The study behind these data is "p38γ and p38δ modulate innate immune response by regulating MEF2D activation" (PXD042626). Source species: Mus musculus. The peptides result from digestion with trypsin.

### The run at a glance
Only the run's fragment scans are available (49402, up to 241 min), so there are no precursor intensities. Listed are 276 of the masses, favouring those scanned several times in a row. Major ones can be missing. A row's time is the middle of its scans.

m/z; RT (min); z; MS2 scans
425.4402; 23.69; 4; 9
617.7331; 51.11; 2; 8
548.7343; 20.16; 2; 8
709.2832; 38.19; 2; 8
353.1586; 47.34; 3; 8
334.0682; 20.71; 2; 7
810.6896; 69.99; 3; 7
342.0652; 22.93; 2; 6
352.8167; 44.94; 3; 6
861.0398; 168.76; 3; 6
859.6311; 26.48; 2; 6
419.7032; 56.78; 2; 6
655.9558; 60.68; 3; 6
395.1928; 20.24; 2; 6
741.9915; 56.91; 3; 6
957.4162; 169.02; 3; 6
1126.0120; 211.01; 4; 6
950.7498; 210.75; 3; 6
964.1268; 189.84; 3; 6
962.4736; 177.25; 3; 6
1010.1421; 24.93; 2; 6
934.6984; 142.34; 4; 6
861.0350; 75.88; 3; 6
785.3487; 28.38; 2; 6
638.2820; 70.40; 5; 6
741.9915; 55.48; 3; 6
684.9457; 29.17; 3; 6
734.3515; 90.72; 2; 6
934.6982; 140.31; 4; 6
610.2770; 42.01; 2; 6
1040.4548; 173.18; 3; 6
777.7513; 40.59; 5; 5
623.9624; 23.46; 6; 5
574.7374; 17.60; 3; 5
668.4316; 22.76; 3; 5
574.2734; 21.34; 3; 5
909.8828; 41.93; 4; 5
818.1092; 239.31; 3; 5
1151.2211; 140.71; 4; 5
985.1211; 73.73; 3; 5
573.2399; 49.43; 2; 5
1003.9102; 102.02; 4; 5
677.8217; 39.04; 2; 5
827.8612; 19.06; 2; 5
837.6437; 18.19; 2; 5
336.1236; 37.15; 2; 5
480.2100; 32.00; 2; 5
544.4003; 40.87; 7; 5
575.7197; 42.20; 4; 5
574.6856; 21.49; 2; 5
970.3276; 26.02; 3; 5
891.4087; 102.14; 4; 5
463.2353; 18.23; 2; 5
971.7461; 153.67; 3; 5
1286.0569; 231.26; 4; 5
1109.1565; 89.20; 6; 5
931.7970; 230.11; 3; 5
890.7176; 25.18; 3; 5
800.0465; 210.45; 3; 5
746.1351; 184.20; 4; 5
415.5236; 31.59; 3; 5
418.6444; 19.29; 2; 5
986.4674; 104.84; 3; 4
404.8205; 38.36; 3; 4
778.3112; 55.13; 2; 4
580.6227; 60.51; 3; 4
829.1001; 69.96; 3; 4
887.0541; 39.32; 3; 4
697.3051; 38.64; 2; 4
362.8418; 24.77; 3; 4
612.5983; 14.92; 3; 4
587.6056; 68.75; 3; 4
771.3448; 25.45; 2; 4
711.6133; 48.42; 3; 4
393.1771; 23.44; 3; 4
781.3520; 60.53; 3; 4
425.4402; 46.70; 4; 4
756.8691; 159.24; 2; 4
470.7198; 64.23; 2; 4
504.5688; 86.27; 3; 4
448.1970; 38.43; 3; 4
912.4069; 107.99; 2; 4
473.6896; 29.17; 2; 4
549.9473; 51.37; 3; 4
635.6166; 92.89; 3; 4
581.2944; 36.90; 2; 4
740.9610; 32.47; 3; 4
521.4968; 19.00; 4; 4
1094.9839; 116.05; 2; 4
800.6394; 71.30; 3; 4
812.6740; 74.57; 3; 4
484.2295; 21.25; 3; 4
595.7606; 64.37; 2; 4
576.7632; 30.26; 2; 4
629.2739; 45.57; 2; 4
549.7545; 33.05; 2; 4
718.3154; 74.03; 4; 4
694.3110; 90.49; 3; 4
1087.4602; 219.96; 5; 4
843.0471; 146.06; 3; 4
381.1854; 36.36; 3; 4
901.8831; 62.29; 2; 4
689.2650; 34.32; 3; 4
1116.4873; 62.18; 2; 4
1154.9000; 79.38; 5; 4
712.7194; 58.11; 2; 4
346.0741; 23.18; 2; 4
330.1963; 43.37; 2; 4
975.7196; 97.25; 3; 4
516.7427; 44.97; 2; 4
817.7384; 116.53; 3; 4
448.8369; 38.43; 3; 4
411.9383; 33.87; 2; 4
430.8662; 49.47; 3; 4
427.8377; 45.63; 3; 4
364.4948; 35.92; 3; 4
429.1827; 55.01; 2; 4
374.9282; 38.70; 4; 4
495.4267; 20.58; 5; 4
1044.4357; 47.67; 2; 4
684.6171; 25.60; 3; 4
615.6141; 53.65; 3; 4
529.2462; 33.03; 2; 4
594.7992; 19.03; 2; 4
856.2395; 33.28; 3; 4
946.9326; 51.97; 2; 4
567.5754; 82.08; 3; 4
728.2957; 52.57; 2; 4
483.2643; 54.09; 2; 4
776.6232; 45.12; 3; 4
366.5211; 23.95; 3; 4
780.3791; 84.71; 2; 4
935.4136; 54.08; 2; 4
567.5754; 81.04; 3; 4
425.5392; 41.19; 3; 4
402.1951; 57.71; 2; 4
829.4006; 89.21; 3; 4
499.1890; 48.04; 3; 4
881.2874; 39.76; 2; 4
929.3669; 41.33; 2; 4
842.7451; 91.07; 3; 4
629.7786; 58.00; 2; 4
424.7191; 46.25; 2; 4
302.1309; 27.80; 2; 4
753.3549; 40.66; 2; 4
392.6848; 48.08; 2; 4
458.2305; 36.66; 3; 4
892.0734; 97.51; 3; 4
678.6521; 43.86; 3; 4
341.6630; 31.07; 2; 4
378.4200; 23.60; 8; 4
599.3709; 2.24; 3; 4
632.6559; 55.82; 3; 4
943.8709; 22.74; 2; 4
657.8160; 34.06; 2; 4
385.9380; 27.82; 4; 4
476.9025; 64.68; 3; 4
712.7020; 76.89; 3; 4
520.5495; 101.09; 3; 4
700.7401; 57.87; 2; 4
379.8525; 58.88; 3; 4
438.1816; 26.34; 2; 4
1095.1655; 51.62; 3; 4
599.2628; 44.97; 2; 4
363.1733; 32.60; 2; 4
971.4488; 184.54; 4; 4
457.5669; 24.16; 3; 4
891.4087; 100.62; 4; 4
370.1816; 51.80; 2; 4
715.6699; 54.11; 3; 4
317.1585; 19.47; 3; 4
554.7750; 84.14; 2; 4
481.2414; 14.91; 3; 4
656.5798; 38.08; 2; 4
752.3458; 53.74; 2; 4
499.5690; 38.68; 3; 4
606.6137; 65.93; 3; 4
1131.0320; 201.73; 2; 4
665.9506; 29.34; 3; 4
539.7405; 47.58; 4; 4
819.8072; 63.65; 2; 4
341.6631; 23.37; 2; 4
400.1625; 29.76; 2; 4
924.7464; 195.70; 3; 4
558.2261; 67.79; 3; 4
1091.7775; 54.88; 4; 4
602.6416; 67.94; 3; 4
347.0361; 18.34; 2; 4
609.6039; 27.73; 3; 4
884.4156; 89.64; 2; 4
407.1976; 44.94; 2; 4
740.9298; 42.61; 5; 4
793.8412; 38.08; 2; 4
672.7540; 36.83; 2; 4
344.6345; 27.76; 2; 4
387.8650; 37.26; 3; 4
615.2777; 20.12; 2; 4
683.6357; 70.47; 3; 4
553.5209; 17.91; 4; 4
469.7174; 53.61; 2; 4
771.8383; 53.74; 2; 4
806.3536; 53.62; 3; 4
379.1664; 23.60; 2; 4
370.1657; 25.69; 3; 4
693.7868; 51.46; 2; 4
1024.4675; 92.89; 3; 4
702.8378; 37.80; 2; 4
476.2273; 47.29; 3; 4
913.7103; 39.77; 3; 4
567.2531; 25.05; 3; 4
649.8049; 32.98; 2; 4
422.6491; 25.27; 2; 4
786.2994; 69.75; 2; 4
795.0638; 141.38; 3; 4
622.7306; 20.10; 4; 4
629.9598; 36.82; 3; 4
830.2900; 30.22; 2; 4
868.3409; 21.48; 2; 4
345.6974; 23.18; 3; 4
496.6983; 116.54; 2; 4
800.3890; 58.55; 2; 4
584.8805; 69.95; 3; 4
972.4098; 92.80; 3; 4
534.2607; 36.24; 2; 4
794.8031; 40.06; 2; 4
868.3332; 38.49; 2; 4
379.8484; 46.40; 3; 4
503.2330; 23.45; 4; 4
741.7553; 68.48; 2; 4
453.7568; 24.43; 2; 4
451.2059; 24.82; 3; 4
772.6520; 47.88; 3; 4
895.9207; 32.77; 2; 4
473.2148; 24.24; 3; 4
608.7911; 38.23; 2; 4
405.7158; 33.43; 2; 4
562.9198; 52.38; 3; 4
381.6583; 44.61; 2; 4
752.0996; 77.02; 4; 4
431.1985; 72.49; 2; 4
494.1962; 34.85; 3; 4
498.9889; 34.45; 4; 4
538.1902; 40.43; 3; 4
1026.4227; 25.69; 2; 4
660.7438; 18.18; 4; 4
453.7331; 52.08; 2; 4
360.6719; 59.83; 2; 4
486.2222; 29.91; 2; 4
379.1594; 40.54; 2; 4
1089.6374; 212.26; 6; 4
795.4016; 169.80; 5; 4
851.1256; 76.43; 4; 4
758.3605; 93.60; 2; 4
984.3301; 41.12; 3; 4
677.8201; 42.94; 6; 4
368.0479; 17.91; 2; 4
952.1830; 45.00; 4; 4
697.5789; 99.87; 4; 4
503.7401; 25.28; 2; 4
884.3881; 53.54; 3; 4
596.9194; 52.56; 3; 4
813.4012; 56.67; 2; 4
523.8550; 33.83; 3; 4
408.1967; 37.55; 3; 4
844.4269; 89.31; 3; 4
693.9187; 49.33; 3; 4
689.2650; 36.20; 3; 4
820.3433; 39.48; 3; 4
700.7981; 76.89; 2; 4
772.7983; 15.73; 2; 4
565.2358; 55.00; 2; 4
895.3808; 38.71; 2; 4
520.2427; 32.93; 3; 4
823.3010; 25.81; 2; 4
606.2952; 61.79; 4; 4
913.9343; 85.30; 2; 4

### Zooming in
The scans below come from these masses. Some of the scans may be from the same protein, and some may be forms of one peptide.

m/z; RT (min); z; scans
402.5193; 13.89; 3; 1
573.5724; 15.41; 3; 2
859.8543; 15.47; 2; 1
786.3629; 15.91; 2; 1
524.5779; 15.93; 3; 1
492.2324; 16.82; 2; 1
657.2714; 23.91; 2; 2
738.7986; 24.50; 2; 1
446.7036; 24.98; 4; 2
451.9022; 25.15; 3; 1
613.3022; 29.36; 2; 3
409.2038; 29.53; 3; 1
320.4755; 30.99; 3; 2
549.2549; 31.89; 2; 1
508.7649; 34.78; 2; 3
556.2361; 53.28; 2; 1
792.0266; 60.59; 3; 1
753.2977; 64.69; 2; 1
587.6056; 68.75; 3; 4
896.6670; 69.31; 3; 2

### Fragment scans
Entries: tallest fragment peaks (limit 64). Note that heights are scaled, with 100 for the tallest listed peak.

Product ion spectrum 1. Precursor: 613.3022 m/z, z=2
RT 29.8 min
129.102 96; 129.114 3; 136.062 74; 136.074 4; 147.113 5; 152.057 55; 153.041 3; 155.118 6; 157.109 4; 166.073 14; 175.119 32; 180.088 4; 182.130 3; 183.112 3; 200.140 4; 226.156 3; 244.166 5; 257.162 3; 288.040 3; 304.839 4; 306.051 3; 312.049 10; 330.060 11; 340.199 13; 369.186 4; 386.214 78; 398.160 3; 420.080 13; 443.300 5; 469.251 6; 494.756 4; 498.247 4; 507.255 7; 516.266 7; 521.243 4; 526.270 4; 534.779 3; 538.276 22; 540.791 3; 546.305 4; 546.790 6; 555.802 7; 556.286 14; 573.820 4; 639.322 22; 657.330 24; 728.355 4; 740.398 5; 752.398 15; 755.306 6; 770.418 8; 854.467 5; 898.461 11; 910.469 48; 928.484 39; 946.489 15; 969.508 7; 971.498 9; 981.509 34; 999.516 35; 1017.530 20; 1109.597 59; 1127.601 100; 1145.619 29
Annotated peaks: y1 (175.119); y3 (386.214); y6 (755.306); b2 (200.140); b3 (257.162); y1-H2O (157.109); y3-NH3 (369.186); y4-H3PO4 (469.251); y5-H3PO4 (556.286); y6-H3PO4 (657.330); y7-H3PO4 (770.418); y9-H3PO4 (928.484); y10-H3PO4 (999.516); b2-H2O (182.130); b2-NH3 (183.112); b4-H2O (340.199); Imm-R (129.114)
What it could be:
1) KAGTITST(+79.97)PNR: 0.95
Protein: Protein phosphatase 1H (Ppm1h, Q3UYC0)

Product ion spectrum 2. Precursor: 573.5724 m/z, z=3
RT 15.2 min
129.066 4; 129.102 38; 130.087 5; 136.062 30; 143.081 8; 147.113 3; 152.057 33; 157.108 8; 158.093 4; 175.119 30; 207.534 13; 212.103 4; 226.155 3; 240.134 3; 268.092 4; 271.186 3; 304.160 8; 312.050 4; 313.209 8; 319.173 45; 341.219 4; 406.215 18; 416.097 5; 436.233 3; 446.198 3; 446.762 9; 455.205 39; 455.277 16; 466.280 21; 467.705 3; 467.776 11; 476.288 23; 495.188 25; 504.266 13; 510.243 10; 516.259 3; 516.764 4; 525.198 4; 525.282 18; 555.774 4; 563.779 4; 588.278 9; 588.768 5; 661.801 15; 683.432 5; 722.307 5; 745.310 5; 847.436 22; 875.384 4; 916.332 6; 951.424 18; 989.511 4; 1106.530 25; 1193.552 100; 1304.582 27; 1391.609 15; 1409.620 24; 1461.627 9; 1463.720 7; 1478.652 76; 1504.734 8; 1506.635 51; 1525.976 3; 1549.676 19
Annotated peaks: y1 (175.119); y3 (319.173); y7 (847.436); y9++ (510.243); y10 (1106.530); y11 (1193.552); y12++ (661.801); b2 (143.081); y1-H2O (157.108); y1-NH3 (158.093); y11-H2O++ (588.278); y11-NH3++ (588.768); y12-H2O (1304.582); y13-H3PO4 (1391.609); y14-H3PO4 (1478.652); y15-H3PO4 (1549.676); b3-H2O (212.103)
What it could be:
1) AASS(+79.97)ESSGDREKDSGR: 0.70
2) AAS(+79.97)SESSGDREKDSGR: 0.25
Protein: Splicing factor 3B subunit 2 (Sf3b2, Q3UJB0)

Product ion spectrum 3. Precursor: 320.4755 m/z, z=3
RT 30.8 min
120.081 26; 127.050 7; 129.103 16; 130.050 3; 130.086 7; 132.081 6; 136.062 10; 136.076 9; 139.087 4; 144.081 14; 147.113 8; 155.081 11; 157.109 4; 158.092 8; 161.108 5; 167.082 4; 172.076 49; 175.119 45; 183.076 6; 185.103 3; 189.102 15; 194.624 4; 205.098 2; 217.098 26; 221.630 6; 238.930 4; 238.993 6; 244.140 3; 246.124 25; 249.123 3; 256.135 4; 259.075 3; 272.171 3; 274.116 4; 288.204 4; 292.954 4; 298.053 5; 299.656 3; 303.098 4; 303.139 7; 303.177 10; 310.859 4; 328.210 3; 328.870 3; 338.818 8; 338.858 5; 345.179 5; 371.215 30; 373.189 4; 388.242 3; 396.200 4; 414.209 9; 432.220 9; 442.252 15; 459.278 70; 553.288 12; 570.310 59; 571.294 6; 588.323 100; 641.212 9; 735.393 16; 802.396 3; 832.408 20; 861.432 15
Annotated peaks: y1 (175.119); y3 (388.242); y3++ (194.624); y4 (459.278); y5 (588.323); y6 (735.393); y1-H2O (157.109); y1-NH3 (158.092); y3-NH3 (371.215); y4-NH3 (442.252); y4-NH3++ (221.630); y5-H2O (570.310); y5-NH3 (571.294); b2-H3PO4 (127.050); b3-H3PO4 (274.116); internal EAGR (414.209); Imm-F (120.081)
What it could be:
1) GS(+79.97)FEAGRR: 0.99
Protein: Sarcoplasmic/endoplasmic reticulum calcium ATPase regulator ARLN (Arln, Q99M08)

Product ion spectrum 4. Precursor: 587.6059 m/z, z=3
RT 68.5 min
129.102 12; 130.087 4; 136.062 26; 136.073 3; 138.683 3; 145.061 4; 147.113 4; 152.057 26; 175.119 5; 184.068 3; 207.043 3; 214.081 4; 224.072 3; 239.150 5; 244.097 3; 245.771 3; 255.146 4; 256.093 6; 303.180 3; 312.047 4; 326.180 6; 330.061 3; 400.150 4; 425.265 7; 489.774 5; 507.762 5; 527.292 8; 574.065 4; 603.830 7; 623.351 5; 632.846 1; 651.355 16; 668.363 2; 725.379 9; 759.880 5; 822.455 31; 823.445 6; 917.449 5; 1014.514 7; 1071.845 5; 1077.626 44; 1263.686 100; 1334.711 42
Annotated peaks: y1 (175.119); y5 (527.292); y8 (822.455); y9++ (489.774); y10 (1077.626); y11++ (603.830); y12 (1263.686); y13 (1334.711); y14++ (725.379); b2 (145.061); y2-NH3 (255.146); y12-H2O++ (623.351); y15-H3PO4++ (759.880); b3-H3PO4 (214.081); b5-H3PO4 (400.150)
What it could be:
1) SGS(+79.97)DAGEVRPPTPASPR: 0.95
Protein: Signal-induced proliferation-associated protein 1 (Sipa1, P46062)

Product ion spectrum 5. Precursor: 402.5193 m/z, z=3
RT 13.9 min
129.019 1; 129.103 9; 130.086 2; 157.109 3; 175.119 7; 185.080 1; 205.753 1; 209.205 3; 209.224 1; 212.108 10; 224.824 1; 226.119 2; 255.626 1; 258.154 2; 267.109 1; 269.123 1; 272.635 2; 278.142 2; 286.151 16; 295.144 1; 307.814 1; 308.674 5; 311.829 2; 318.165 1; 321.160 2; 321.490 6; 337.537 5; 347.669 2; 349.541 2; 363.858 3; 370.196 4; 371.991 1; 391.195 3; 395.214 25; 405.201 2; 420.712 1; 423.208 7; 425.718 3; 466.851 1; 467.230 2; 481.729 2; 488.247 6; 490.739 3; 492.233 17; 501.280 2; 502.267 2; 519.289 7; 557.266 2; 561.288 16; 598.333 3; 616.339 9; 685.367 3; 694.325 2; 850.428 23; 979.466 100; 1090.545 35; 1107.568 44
Annotated peaks: y4 (519.289); y5 (616.339); y5++ (308.674); b2 (286.151); b3 (423.208); b3++ (212.108); y1-H2O (129.103); y1-NH3 (130.086); y4-H2O (501.280); y5-H2O (598.333); y6-H3PO4 (685.367); b2-NH3 (269.123); b3-H2O (405.201); b4-H3PO4 (492.233); b5-H3PO4++ (295.144); a2 (258.154); a3 (395.214)
What it could be:
1) REHS(+79.97)PSREK: 0.98
Protein: Pre-mRNA-splicing factor 38B (Prpf38b, Q80SY5)

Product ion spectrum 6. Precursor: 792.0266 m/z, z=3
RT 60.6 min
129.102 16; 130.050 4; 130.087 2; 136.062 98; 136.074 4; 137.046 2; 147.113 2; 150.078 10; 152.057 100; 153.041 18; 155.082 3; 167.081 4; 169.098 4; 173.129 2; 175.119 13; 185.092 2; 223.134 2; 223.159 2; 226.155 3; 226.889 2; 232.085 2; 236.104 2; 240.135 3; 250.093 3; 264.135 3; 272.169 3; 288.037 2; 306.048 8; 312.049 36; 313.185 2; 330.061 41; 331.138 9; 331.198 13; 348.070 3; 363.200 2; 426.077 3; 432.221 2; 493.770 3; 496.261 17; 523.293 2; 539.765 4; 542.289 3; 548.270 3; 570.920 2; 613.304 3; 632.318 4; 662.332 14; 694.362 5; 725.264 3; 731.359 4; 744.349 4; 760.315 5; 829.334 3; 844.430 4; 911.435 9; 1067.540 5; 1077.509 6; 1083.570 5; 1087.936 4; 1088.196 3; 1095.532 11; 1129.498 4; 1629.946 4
Annotated peaks: y1 (175.119); y4 (496.261); y6 (760.315); b4 (542.289); b9 (911.435); b11 (1095.532); b11++ (548.270); b13++ (632.318); y6-H3PO4 (662.332); y7-H3PO4 (829.334); b11-H2O (1077.509); b11-NH3++ (539.765); a11 (1067.540)
What it could be:
1) RKPC(+57.02)PAGSGPSPAALS(+79.97)PS(+79.97)PSHR: 0.90
Protein: MICAL-like protein 2 (Micall2, Q3TN34)

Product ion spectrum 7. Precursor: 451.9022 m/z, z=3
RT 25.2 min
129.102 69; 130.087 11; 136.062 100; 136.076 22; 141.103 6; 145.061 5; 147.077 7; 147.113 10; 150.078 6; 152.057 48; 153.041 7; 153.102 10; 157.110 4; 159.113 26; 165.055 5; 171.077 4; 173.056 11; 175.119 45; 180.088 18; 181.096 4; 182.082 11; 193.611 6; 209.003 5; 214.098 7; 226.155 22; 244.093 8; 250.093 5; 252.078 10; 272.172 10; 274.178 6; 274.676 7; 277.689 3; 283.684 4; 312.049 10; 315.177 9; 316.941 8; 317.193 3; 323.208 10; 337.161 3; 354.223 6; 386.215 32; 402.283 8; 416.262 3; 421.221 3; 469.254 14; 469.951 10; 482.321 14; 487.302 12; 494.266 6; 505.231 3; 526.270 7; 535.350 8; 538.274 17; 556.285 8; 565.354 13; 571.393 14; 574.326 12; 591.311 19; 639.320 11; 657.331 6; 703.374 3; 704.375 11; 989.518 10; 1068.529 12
Annotated peaks: y1 (175.119); y3 (386.215); y3++ (193.611); b2++ (129.102); y1-H2O (157.110); y4-H3PO4 (469.254); y5-H3PO4 (556.285); y6-H3PO4 (657.331)
What it could be:
1) KKAGTITST(+79.97)PNR: 0.90
2) KKAGTITS(+79.97)TPNR: 0.05
Protein: Protein phosphatase 1H (Ppm1h, Q3UYC0)

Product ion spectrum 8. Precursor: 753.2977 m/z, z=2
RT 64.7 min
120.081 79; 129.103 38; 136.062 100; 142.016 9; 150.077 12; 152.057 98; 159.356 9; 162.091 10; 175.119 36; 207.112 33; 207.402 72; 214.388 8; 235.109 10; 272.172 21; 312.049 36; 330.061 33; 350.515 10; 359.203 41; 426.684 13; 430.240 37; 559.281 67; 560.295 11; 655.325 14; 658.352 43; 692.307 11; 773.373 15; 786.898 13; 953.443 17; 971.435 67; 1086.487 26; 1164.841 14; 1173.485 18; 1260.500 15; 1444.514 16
Annotated peaks: y1 (175.119); y2 (272.172); y3 (359.203); y4 (430.240); y5 (559.281); y6 (658.352); y7 (773.373); b2 (235.109); y9-H3PO4 (971.435); a2 (207.112); Imm-F (120.081)
What it could be:
1) FSSDES(+79.97)DVEASPR: 0.95
Protein: Inner nuclear membrane protein Man1 (Lemd3, Q9WU40)

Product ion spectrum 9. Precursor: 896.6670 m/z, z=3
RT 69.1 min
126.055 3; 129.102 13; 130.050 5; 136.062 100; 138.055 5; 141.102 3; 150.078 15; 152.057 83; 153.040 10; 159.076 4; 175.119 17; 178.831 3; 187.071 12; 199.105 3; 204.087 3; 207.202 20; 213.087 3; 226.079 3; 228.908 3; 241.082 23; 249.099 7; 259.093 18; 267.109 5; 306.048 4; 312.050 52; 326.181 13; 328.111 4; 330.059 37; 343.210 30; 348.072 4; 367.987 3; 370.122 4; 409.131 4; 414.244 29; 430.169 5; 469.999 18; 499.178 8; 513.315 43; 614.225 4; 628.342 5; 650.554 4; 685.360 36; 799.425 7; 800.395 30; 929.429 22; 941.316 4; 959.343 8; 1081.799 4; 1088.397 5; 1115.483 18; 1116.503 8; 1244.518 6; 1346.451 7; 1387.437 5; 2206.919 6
Annotated peaks: y1 (175.119); y3 (343.210); y4 (414.244); y5 (513.315); y6 (628.342); y7 (685.360); y8 (800.395); y9 (929.429); y11 (1115.483); y12 (1244.518); b2 (267.109); b3 (430.169); y3-NH3 (326.181); b2-H2O (249.099); b5-H3PO4 (614.225); b8-H3PO4 (959.343); b9-H3PO4 (1088.397); b11-H3PO4 (1346.451)
What it could be:
1) EHYS(+79.97)DSEEEEEEGEEDGDVAPAR: 0.55
2) EHYSDS(+79.97)EEEEEEGEEDGDVAPAR: 0.45
Protein: Inner nuclear membrane protein Man1 (Lemd3, Q9WU40)

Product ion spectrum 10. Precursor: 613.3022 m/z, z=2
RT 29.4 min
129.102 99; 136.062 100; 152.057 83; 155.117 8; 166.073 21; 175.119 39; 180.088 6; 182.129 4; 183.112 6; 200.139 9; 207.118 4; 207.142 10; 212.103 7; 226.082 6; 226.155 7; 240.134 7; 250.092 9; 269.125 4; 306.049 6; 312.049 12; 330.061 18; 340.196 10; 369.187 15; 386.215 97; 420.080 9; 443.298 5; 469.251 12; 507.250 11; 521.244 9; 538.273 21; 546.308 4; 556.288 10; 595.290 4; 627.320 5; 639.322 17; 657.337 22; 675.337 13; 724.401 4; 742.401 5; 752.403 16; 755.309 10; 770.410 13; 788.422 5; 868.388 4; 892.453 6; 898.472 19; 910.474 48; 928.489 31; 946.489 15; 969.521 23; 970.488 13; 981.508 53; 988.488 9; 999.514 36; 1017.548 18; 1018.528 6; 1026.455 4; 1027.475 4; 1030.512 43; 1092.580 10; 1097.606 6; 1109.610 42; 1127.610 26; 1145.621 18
The same precursor as scan 1 and at about the same time. The peaks in common include scan 1's b2, y1, y3 and y6.
Annotated peaks: y1 (175.119); y3 (386.215); y6 (755.309); y7 (868.388); y9 (1026.455); b2 (200.139); y3-NH3 (369.187); y4-H3PO4 (469.251); y5-H3PO4 (556.288); y6-H3PO4 (657.337); y7-H3PO4 (770.410); y9-H3PO4 (928.489); y10-H3PO4 (999.514); b2-H2O (182.129); b2-NH3 (183.112); b3-NH3 (240.134); b4-H2O (340.196); b8-H3PO4 (742.401)
What it could be:
1) KAGTITST(+79.97)PNR: 0.95
Protein: Protein phosphatase 1H (Ppm1h, Q3UYC0)

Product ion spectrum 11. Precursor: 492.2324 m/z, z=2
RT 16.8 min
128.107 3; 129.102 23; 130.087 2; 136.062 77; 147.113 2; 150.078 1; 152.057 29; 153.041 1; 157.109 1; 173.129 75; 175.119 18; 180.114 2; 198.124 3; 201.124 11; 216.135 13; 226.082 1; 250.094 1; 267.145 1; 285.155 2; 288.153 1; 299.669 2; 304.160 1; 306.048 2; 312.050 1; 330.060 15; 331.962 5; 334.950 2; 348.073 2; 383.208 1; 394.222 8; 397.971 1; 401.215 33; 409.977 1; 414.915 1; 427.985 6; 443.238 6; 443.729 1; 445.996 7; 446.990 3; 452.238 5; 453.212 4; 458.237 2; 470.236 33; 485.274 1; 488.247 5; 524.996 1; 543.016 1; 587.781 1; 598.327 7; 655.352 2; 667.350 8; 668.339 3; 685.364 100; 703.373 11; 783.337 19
Annotated peaks: y1 (175.119); y2 (304.160); y3 (401.215); y6 (783.337); b2 (201.124); b3 (288.153); y1-H2O (157.109); y3-H2O (383.208); y4-H3PO4 (470.236); y5-H3PO4 (598.327); y5-H3PO4++ (299.669); y6-H3PO4 (685.364); b5-H3PO4 (485.274); a2 (173.129); precursor-H3PO4++ (443.238); internal SK-H2O (198.124); internal SK (216.135)
What it could be:
1) TVSKS(+79.97)PER: 0.98
Protein: AT-rich interactive domain-containing protein 4B (Arid4b, A2CG63)

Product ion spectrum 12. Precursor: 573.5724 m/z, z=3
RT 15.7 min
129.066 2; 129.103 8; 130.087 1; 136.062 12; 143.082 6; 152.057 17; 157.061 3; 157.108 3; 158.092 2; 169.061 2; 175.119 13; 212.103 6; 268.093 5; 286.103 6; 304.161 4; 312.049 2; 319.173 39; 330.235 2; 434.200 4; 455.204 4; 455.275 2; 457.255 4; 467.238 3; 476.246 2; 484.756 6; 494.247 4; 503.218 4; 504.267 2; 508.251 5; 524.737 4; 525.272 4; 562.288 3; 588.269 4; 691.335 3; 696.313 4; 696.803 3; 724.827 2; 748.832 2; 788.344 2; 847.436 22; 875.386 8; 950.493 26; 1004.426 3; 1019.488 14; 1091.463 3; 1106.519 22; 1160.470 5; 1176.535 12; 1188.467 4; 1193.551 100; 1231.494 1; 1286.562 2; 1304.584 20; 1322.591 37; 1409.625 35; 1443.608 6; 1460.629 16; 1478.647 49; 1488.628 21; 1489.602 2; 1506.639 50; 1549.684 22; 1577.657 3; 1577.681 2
Annotated peaks: y1 (175.119); y3 (319.173); y4 (434.200); y6 (691.335); y7 (847.436); y9 (1019.488); y10 (1106.519); y11 (1193.551); y12 (1322.591); y13 (1489.602); b2 (143.082); y1-H2O (157.108); y1-NH3 (158.092); y11-NH3 (1176.535); y11-H2O++ (588.269); y12-H2O (1304.584); y13-H3PO4++ (696.313); y14-H3PO4 (1478.647); y15-H3PO4 (1549.684); b3-H2O (212.103)
What it could be:
1) AASS(+79.97)ESSGDREKDSGR: 0.65
2) AAS(+79.97)SESSGDREKDSGR: 0.30
Protein: Splicing factor 3B subunit 2 (Sf3b2, Q3UJB0)

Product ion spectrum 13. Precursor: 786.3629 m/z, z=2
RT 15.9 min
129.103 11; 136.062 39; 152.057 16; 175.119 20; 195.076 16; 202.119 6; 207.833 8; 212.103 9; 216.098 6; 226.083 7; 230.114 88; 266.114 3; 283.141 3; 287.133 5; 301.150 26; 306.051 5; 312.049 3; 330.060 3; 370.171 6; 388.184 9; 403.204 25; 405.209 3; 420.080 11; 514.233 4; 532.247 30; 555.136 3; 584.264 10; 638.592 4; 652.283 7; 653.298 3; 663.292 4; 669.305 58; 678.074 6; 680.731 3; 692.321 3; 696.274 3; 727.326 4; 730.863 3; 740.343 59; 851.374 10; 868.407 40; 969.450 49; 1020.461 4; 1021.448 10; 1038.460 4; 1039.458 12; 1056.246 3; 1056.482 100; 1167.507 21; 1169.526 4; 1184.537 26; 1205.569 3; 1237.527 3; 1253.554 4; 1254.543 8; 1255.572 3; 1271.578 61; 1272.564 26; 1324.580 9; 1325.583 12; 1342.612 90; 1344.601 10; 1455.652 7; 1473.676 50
Annotated peaks: y1 (175.119); y3 (403.204); y4 (532.247); y5 (669.305); y6 (740.343); y7 (868.407); y8 (969.450); y9 (1056.482); y10 (1184.537); y11 (1271.578); y12 (1342.612); b2 (230.114); b3 (301.150); b4 (388.184); b11 (1169.526); y4-H2O (514.233); y5-NH3 (652.283); y7-NH3 (851.374); y9-H2O (1038.460); y9-NH3 (1039.458); y10-NH3 (1167.507); y10-NH3++ (584.264); y11-H2O (1253.554); y11-NH3 (1254.543); y12-NH3 (1325.583); y12-NH3++ (663.292); y13-NH3++ (727.326); b2-H2O (212.103); b3-H2O (283.141); b4-H2O (370.171); a2 (202.119); internal SQ (216.098); internal QAS (287.133)
What it could be:
1) TQASQSTQAHENNR: 0.99
Protein: Coronin-7 (Coro7, Q9D2V7)

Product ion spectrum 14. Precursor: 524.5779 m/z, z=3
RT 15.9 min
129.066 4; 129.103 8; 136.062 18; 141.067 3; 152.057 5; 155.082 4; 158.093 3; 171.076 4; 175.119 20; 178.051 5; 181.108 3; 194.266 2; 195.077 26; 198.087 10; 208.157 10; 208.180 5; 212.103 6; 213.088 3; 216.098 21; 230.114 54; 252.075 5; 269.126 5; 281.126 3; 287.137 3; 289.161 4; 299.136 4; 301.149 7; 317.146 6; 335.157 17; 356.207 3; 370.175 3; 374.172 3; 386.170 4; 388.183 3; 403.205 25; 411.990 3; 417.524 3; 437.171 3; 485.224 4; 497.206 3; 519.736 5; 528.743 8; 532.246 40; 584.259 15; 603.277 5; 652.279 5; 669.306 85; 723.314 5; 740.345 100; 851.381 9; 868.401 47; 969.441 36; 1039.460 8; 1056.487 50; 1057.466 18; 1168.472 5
The same neutral mass as scan 13, in a different charge state and at about the same time. Recurring here: scan 13's y1, y3, y4, y5, y6, y7, y8 and y9.
Annotated peaks: y1 (175.119); y2 (289.161); y3 (403.205); y4 (532.246); y5 (669.306); y5++ (335.157); y6 (740.345); y7 (868.401); y8 (969.441); y8++ (485.224); y9 (1056.487); y9++ (528.743); b2 (230.114); b3 (301.149); b4 (388.183); b6 (603.277); y1-NH3 (158.093); y5-NH3 (652.279); y6-NH3 (723.314); y7-NH3 (851.381); y9-NH3 (1039.460); y9-H2O++ (519.736); y10-NH3++ (584.259); b2-H2O (212.103); b2-NH3 (213.088); b4-H2O (370.175); internal SQ-H2O (198.087); internal SQ (216.098); internal QAS-H2O (269.126); internal QAS (287.137); internal QST-H2O (299.136); internal QST (317.146)
What it could be:
1) TQASQSTQAHENNR: 0.99
Protein: Coronin-7 (Coro7, Q9D2V7)

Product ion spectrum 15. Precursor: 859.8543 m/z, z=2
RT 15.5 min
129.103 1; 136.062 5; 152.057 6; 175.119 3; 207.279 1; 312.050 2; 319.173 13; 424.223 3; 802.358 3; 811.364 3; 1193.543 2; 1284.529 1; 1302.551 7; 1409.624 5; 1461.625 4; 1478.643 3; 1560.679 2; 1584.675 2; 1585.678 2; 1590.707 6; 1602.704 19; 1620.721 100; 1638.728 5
Annotated peaks: y1 (175.119); y3 (319.173); y11 (1193.543); y13 (1409.624); y14-H3PO4 (1478.643); b13-H3PO4 (1302.551)
What it could be:
1) AAS(+79.97)SESSGDREKDSGR: 0.80
2) AASS(+79.97)ESSGDREKDSGR: 0.05
Protein: Splicing factor 3B subunit 2 (Sf3b2, Q3UJB0)

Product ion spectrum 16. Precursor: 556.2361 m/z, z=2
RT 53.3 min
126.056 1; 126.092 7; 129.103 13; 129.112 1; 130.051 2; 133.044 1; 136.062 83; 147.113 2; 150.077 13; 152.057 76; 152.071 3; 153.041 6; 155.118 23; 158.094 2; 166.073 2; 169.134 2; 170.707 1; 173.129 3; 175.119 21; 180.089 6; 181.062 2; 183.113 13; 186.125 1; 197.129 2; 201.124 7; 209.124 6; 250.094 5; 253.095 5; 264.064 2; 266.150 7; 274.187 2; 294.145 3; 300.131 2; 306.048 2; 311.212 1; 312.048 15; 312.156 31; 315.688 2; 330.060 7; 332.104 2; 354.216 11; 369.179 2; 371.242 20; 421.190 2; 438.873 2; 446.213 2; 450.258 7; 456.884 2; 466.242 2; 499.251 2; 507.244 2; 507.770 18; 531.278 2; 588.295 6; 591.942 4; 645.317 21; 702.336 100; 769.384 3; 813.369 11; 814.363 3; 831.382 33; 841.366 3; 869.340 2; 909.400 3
Annotated peaks: y1 (175.119); y2 (274.187); y3 (371.242); y4 (531.278); y5 (588.295); y6 (645.317); y7 (702.336); y8 (831.382); y1-NH3 (158.094); y3-NH3 (354.216); y8-H2O (813.369); y8-NH3 (814.363); b2-H3PO4 (183.113); b3-H3PO4 (312.156); b4-H3PO4 (369.179); a2 (253.095); precursor-H3PO4++ (507.244); internal PV-CO (169.134); internal PV (197.129); internal GGGC(+57.02) (332.104); Imm-C(cam) (133.044)
What it could be:
1) S(+79.97)LEGGGC(+57.02)PVR: 0.99
Protein: FH1/FH2 domain-containing protein 1 (Fhod1, Q6P9Q4)

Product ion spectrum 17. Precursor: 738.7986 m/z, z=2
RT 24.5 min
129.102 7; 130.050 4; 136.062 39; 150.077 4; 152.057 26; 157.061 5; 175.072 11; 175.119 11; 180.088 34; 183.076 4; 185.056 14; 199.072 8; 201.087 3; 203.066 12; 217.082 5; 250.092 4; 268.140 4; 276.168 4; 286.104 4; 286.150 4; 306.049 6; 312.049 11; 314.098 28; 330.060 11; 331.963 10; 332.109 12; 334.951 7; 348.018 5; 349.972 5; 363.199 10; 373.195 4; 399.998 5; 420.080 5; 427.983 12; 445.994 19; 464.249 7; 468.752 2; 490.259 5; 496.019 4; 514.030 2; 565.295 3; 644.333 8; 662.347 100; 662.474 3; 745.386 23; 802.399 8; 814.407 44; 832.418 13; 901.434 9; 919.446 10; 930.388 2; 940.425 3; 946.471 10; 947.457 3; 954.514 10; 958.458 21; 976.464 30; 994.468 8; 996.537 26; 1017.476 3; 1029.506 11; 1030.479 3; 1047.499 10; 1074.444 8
Annotated peaks: y1 (175.119); y2 (276.168); y3 (363.199); y4 (464.249); y5 (565.295); y6 (662.347); y8 (930.388); y10 (1074.444); b2 (203.066); b3 (332.109); y6-H2O (644.333); y7-H3PO4 (745.386); y7-H3PO4++ (373.195); y8-H3PO4 (832.418); y9-H3PO4 (919.446); y10-H3PO4 (976.464); y11-H3PO4 (1047.499); b2-H2O (185.056); b3-H2O (314.098); a2 (175.072); internal EA-H2O (183.076); internal SE-H2O (199.072); internal EA (201.087); internal SE (217.082)
What it could be:
1) DSEAGSST(+79.97)PTTSTR: 0.98
Protein: SWI/SNF-related matrix-associated actin-dependent regulator of chromatin subfamily A member 4 (Smarca4, Q3TKT4)

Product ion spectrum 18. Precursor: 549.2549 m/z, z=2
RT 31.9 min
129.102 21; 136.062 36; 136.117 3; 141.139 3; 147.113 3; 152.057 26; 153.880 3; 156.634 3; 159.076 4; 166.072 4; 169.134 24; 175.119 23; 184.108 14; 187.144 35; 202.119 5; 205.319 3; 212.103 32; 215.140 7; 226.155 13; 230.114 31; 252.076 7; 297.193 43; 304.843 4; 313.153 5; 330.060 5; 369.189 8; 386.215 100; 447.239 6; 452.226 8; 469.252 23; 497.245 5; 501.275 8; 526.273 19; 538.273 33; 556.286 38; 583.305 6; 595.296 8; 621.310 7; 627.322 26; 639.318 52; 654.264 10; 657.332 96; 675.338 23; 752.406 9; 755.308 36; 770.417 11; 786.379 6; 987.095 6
Compared with scan 1, the neutral mass is about 128.09 Da lighter. Shared peaks include that scan's y1, y3 and y6.
Annotated peaks: y1 (175.119); y3 (386.215); y5 (654.264); y6 (755.308); b3 (230.114); y3-NH3 (369.189); y4-H3PO4 (469.252); y5-H3PO4 (556.286); y6-H3PO4 (657.332); y7-H3PO4 (770.417); b3-H2O (212.103); a3 (202.119); internal GT (159.076); internal TI-CO (187.144); internal TI (215.140)
What it could be:
1) AGTITST(+79.97)PNR: 0.95
Protein: Protein phosphatase 1H (Ppm1h, Q3UYC0)

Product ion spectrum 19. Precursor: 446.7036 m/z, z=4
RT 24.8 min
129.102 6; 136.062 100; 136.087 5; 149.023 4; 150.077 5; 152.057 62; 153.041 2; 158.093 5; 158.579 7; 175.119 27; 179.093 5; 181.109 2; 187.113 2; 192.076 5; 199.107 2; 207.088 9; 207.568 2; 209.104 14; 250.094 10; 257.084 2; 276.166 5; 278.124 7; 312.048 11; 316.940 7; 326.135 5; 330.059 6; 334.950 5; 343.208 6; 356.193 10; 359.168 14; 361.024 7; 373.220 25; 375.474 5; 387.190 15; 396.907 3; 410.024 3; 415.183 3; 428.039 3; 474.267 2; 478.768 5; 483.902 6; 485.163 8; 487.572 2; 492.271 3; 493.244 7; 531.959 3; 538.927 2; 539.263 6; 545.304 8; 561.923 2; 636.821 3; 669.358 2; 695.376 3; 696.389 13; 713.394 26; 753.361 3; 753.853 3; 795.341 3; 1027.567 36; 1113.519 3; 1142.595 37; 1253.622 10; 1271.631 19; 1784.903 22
Annotated peaks: y1 (175.119); y2 (276.166); y3 (373.220); y3++ (187.113); y4 (474.267); y5 (545.304); y7 (713.394); y9++ (478.768); y10 (1027.567); y11 (1142.595); y12 (1271.631); b2 (209.104); b4++ (257.084); y1-NH3 (158.093); y3-NH3 (356.193); y12-H2O (1253.622); b3-H3PO4 (278.124); b4-H3PO4 (415.183); a2 (181.109)
What it could be:
1) AHS(+79.97)HEDASRPAATPTR: 0.99
Protein: Signal-induced proliferation-associated protein 1 (Sipa1, P46062)

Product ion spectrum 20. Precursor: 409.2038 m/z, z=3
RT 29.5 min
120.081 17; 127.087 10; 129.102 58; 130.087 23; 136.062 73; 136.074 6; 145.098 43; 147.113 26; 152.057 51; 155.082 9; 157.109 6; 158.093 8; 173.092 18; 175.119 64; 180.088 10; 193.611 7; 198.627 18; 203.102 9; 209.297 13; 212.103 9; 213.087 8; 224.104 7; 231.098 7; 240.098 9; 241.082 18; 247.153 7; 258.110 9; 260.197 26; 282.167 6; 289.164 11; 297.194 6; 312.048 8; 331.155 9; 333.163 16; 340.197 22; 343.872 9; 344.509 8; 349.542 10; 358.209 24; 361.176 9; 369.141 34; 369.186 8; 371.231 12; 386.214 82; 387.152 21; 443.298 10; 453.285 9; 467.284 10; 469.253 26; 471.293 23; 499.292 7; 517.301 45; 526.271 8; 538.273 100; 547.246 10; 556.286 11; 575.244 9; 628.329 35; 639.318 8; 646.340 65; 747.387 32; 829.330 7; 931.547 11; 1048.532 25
Against scan 18, the neutral mass is about 128.09 Da heavier. Shared peaks include that scan's y1 and y3. Shifted by that mass: scan 18's b3 to 358.209 (b4 here).
Annotated peaks: y1 (175.119); y2 (289.164); y3 (386.214); y3++ (193.611); b4 (358.209); b5 (471.293); y1-H2O (157.109); y1-NH3 (158.093); y3-NH3 (369.186); y4-H3PO4 (469.253); y5-H3PO4 (556.286); b4-H2O (340.197); b5-H2O (453.285); a5 (443.298)
What it could be:
1) KAGTITST(+79.97)PNR: 0.65
2) KAGTITS(+79.97)TPNR: 0.20
3) KAGTIT(+79.97)STPNR: 0.15
Protein: Protein phosphatase 1H (Ppm1h, Q3UYC0)

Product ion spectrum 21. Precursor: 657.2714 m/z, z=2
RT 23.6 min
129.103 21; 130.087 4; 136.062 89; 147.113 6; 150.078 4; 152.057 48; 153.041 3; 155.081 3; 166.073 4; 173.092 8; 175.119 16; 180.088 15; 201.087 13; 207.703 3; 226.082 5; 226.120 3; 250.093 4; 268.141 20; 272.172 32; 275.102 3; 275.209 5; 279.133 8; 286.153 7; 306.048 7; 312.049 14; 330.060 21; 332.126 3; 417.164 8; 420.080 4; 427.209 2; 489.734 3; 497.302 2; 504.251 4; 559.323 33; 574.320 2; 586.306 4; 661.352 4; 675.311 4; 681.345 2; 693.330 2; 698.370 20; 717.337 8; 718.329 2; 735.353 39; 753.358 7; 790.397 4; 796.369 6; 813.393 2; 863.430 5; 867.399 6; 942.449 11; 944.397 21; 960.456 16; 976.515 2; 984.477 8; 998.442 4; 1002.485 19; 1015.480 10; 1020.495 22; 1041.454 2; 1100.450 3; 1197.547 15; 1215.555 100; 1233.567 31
Annotated peaks: y1 (175.119); y2 (272.172); b2 (201.087); b3 (332.126); y4-H3PO4 (497.302); y6-H3PO4 (698.370); y7-H3PO4 (813.393); y9-H3PO4 (1015.480); b9-H3PO4 (944.397); b10-H3PO4 (1041.454); a2 (173.092)
What it could be:
1) AEMADSNRS(+79.97)PR: 0.95
2) AEMADS(+79.97)NRSPR: 0.05
Protein: DNA (cytosine-5)-methyltransferase 1 (Dnmt1, P13864)

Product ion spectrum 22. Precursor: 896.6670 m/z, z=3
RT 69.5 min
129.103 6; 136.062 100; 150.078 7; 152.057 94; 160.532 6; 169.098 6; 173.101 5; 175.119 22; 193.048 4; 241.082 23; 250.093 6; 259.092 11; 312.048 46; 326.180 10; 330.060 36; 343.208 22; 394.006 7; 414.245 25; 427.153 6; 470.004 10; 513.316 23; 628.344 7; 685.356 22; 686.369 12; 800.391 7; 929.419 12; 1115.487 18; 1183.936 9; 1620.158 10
Annotated peaks: y1 (175.119); y3 (343.208); y4 (414.245); y5 (513.316); y6 (628.344); y7 (685.356); y8 (800.391); y9 (929.419); y11 (1115.487); y3-NH3 (326.180)
What it could be:
1) EHYS(+79.97)DSEEEEEEGEEDGDVAPAR: 0.40
2) EHY(+79.97)SDSEEEEEEGEEDGDVAPAR: 0.25
3) EHYSDS(+79.97)EEEEEEGEEDGDVAPAR: 0.25
Protein: Inner nuclear membrane protein Man1 (Lemd3, Q9WU40)

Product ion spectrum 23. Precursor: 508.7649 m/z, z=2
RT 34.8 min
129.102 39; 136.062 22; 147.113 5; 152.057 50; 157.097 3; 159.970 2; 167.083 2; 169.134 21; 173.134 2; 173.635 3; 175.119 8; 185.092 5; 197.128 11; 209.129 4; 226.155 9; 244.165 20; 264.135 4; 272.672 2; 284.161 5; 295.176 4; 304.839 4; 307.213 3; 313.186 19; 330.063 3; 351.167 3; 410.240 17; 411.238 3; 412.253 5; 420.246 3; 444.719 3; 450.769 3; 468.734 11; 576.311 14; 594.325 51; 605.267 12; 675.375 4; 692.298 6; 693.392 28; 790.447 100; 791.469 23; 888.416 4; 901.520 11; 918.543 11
Annotated peaks: y1 (147.113); y2 (244.165); y5 (605.267); y6 (692.298); y8 (888.416); y8++ (444.719); b2 (226.155); b4 (412.253); y1-H2O (129.102); y3-H3PO4 (313.186); y4-H3PO4 (410.240); y6-H3PO4 (594.325); y7-H3PO4 (693.392); y8-H3PO4 (790.447); b2-NH3 (209.129); b3-H2O (307.213); b6-NH3++ (295.176); b7-H3PO4 (675.375); internal SP-CO (157.097); internal SP-H2O (167.083); internal PV-CO (169.134); internal SP (185.092); internal PV (197.128); internal PVS (284.161)
What it could be:
1) KPVSPPS(+79.97)PK: 0.99
Protein: FH1/FH2 domain-containing protein 1 (Fhod1, Q6P9Q4)

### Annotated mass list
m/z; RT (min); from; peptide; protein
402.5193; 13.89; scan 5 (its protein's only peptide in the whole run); REHS(+79.97)PSREK; Prpf38b (rests on one peptide)
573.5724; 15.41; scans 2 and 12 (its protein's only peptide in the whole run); AASS(+79.97)ESSGDREKDSGR (site uncertain); Sf3b2 (rests on one peptide)
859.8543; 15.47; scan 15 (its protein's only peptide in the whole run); AAS(+79.97)SESSGDREKDSGR (site uncertain); Sf3b2 (rests on one peptide)
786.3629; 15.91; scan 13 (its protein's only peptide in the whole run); TQASQSTQAHENNR; Coro7 (rests on one peptide)
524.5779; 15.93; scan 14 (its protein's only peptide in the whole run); TQASQSTQAHENNR; Coro7 (rests on one peptide)
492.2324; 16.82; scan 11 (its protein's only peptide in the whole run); TVSKS(+79.97)PER; Arid4b (rests on one peptide)
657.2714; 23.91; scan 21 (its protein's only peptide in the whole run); AEMADSNRS(+79.97)PR (site uncertain); Dnmt1 (rests on one peptide)
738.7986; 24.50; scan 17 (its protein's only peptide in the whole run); DSEAGSST(+79.97)PTTSTR; Smarca4 (rests on one peptide)
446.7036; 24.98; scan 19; AHS(+79.97)HEDASRPAATPTR; Sipa1
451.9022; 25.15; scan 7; KKAGTITST(+79.97)PNR (site uncertain); Ppm1h
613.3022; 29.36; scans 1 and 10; KAGTITST(+79.97)PNR; Ppm1h
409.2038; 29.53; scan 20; KAGTITST(+79.97)PNR (site uncertain); Ppm1h
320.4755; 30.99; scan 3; GS(+79.97)FEAGRR; Arln
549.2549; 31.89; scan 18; AGTITST(+79.97)PNR; Ppm1h
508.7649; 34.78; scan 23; KPVSPPS(+79.97)PK; Fhod1
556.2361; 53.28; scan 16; S(+79.97)LEGGGC(+57.02)PVR; Fhod1
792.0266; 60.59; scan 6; RKPC(+57.02)PAGSGPSPAALS(+79.97)PS(+79.97)PSHR; Micall2
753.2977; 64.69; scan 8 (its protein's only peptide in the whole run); FSSDES(+79.97)DVEASPR; Lemd3 (rests on one peptide)
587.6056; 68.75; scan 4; SGS(+79.97)DAGEVRPPTPASPR; Sipa1
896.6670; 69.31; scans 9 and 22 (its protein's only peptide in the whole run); EHYS(+79.97)DSEEEEEEGEEDGDVAPAR (site uncertain); Lemd3 (rests on one peptide)

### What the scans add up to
- Scans 1, 7, 10, 18 and 20: 3 peptides of Protein phosphatase 1H (Ppm1h, Q3UYC0). These scans cover residues 105-116 of its 513 residues.
- Scans 4 and 19: 2 peptides of Signal-induced proliferation-associated protein 1 (Sipa1, P46062). These scans cover residues 51-67 and 70-85 of its 1037 residues.
- Scans 8, 9 and 22: 2 peptides of Inner nuclear membrane protein Man1 (Lemd3, Q9WU40). These scans cover residues 135-147 and 258-280 of its 921 residues.
- Scans 16 and 23: 2 peptides of FH1/FH2 domain-containing protein 1 (Fhod1, Q6P9Q4). These scans cover residues 370-379 and 521-529 of its 1197 residues.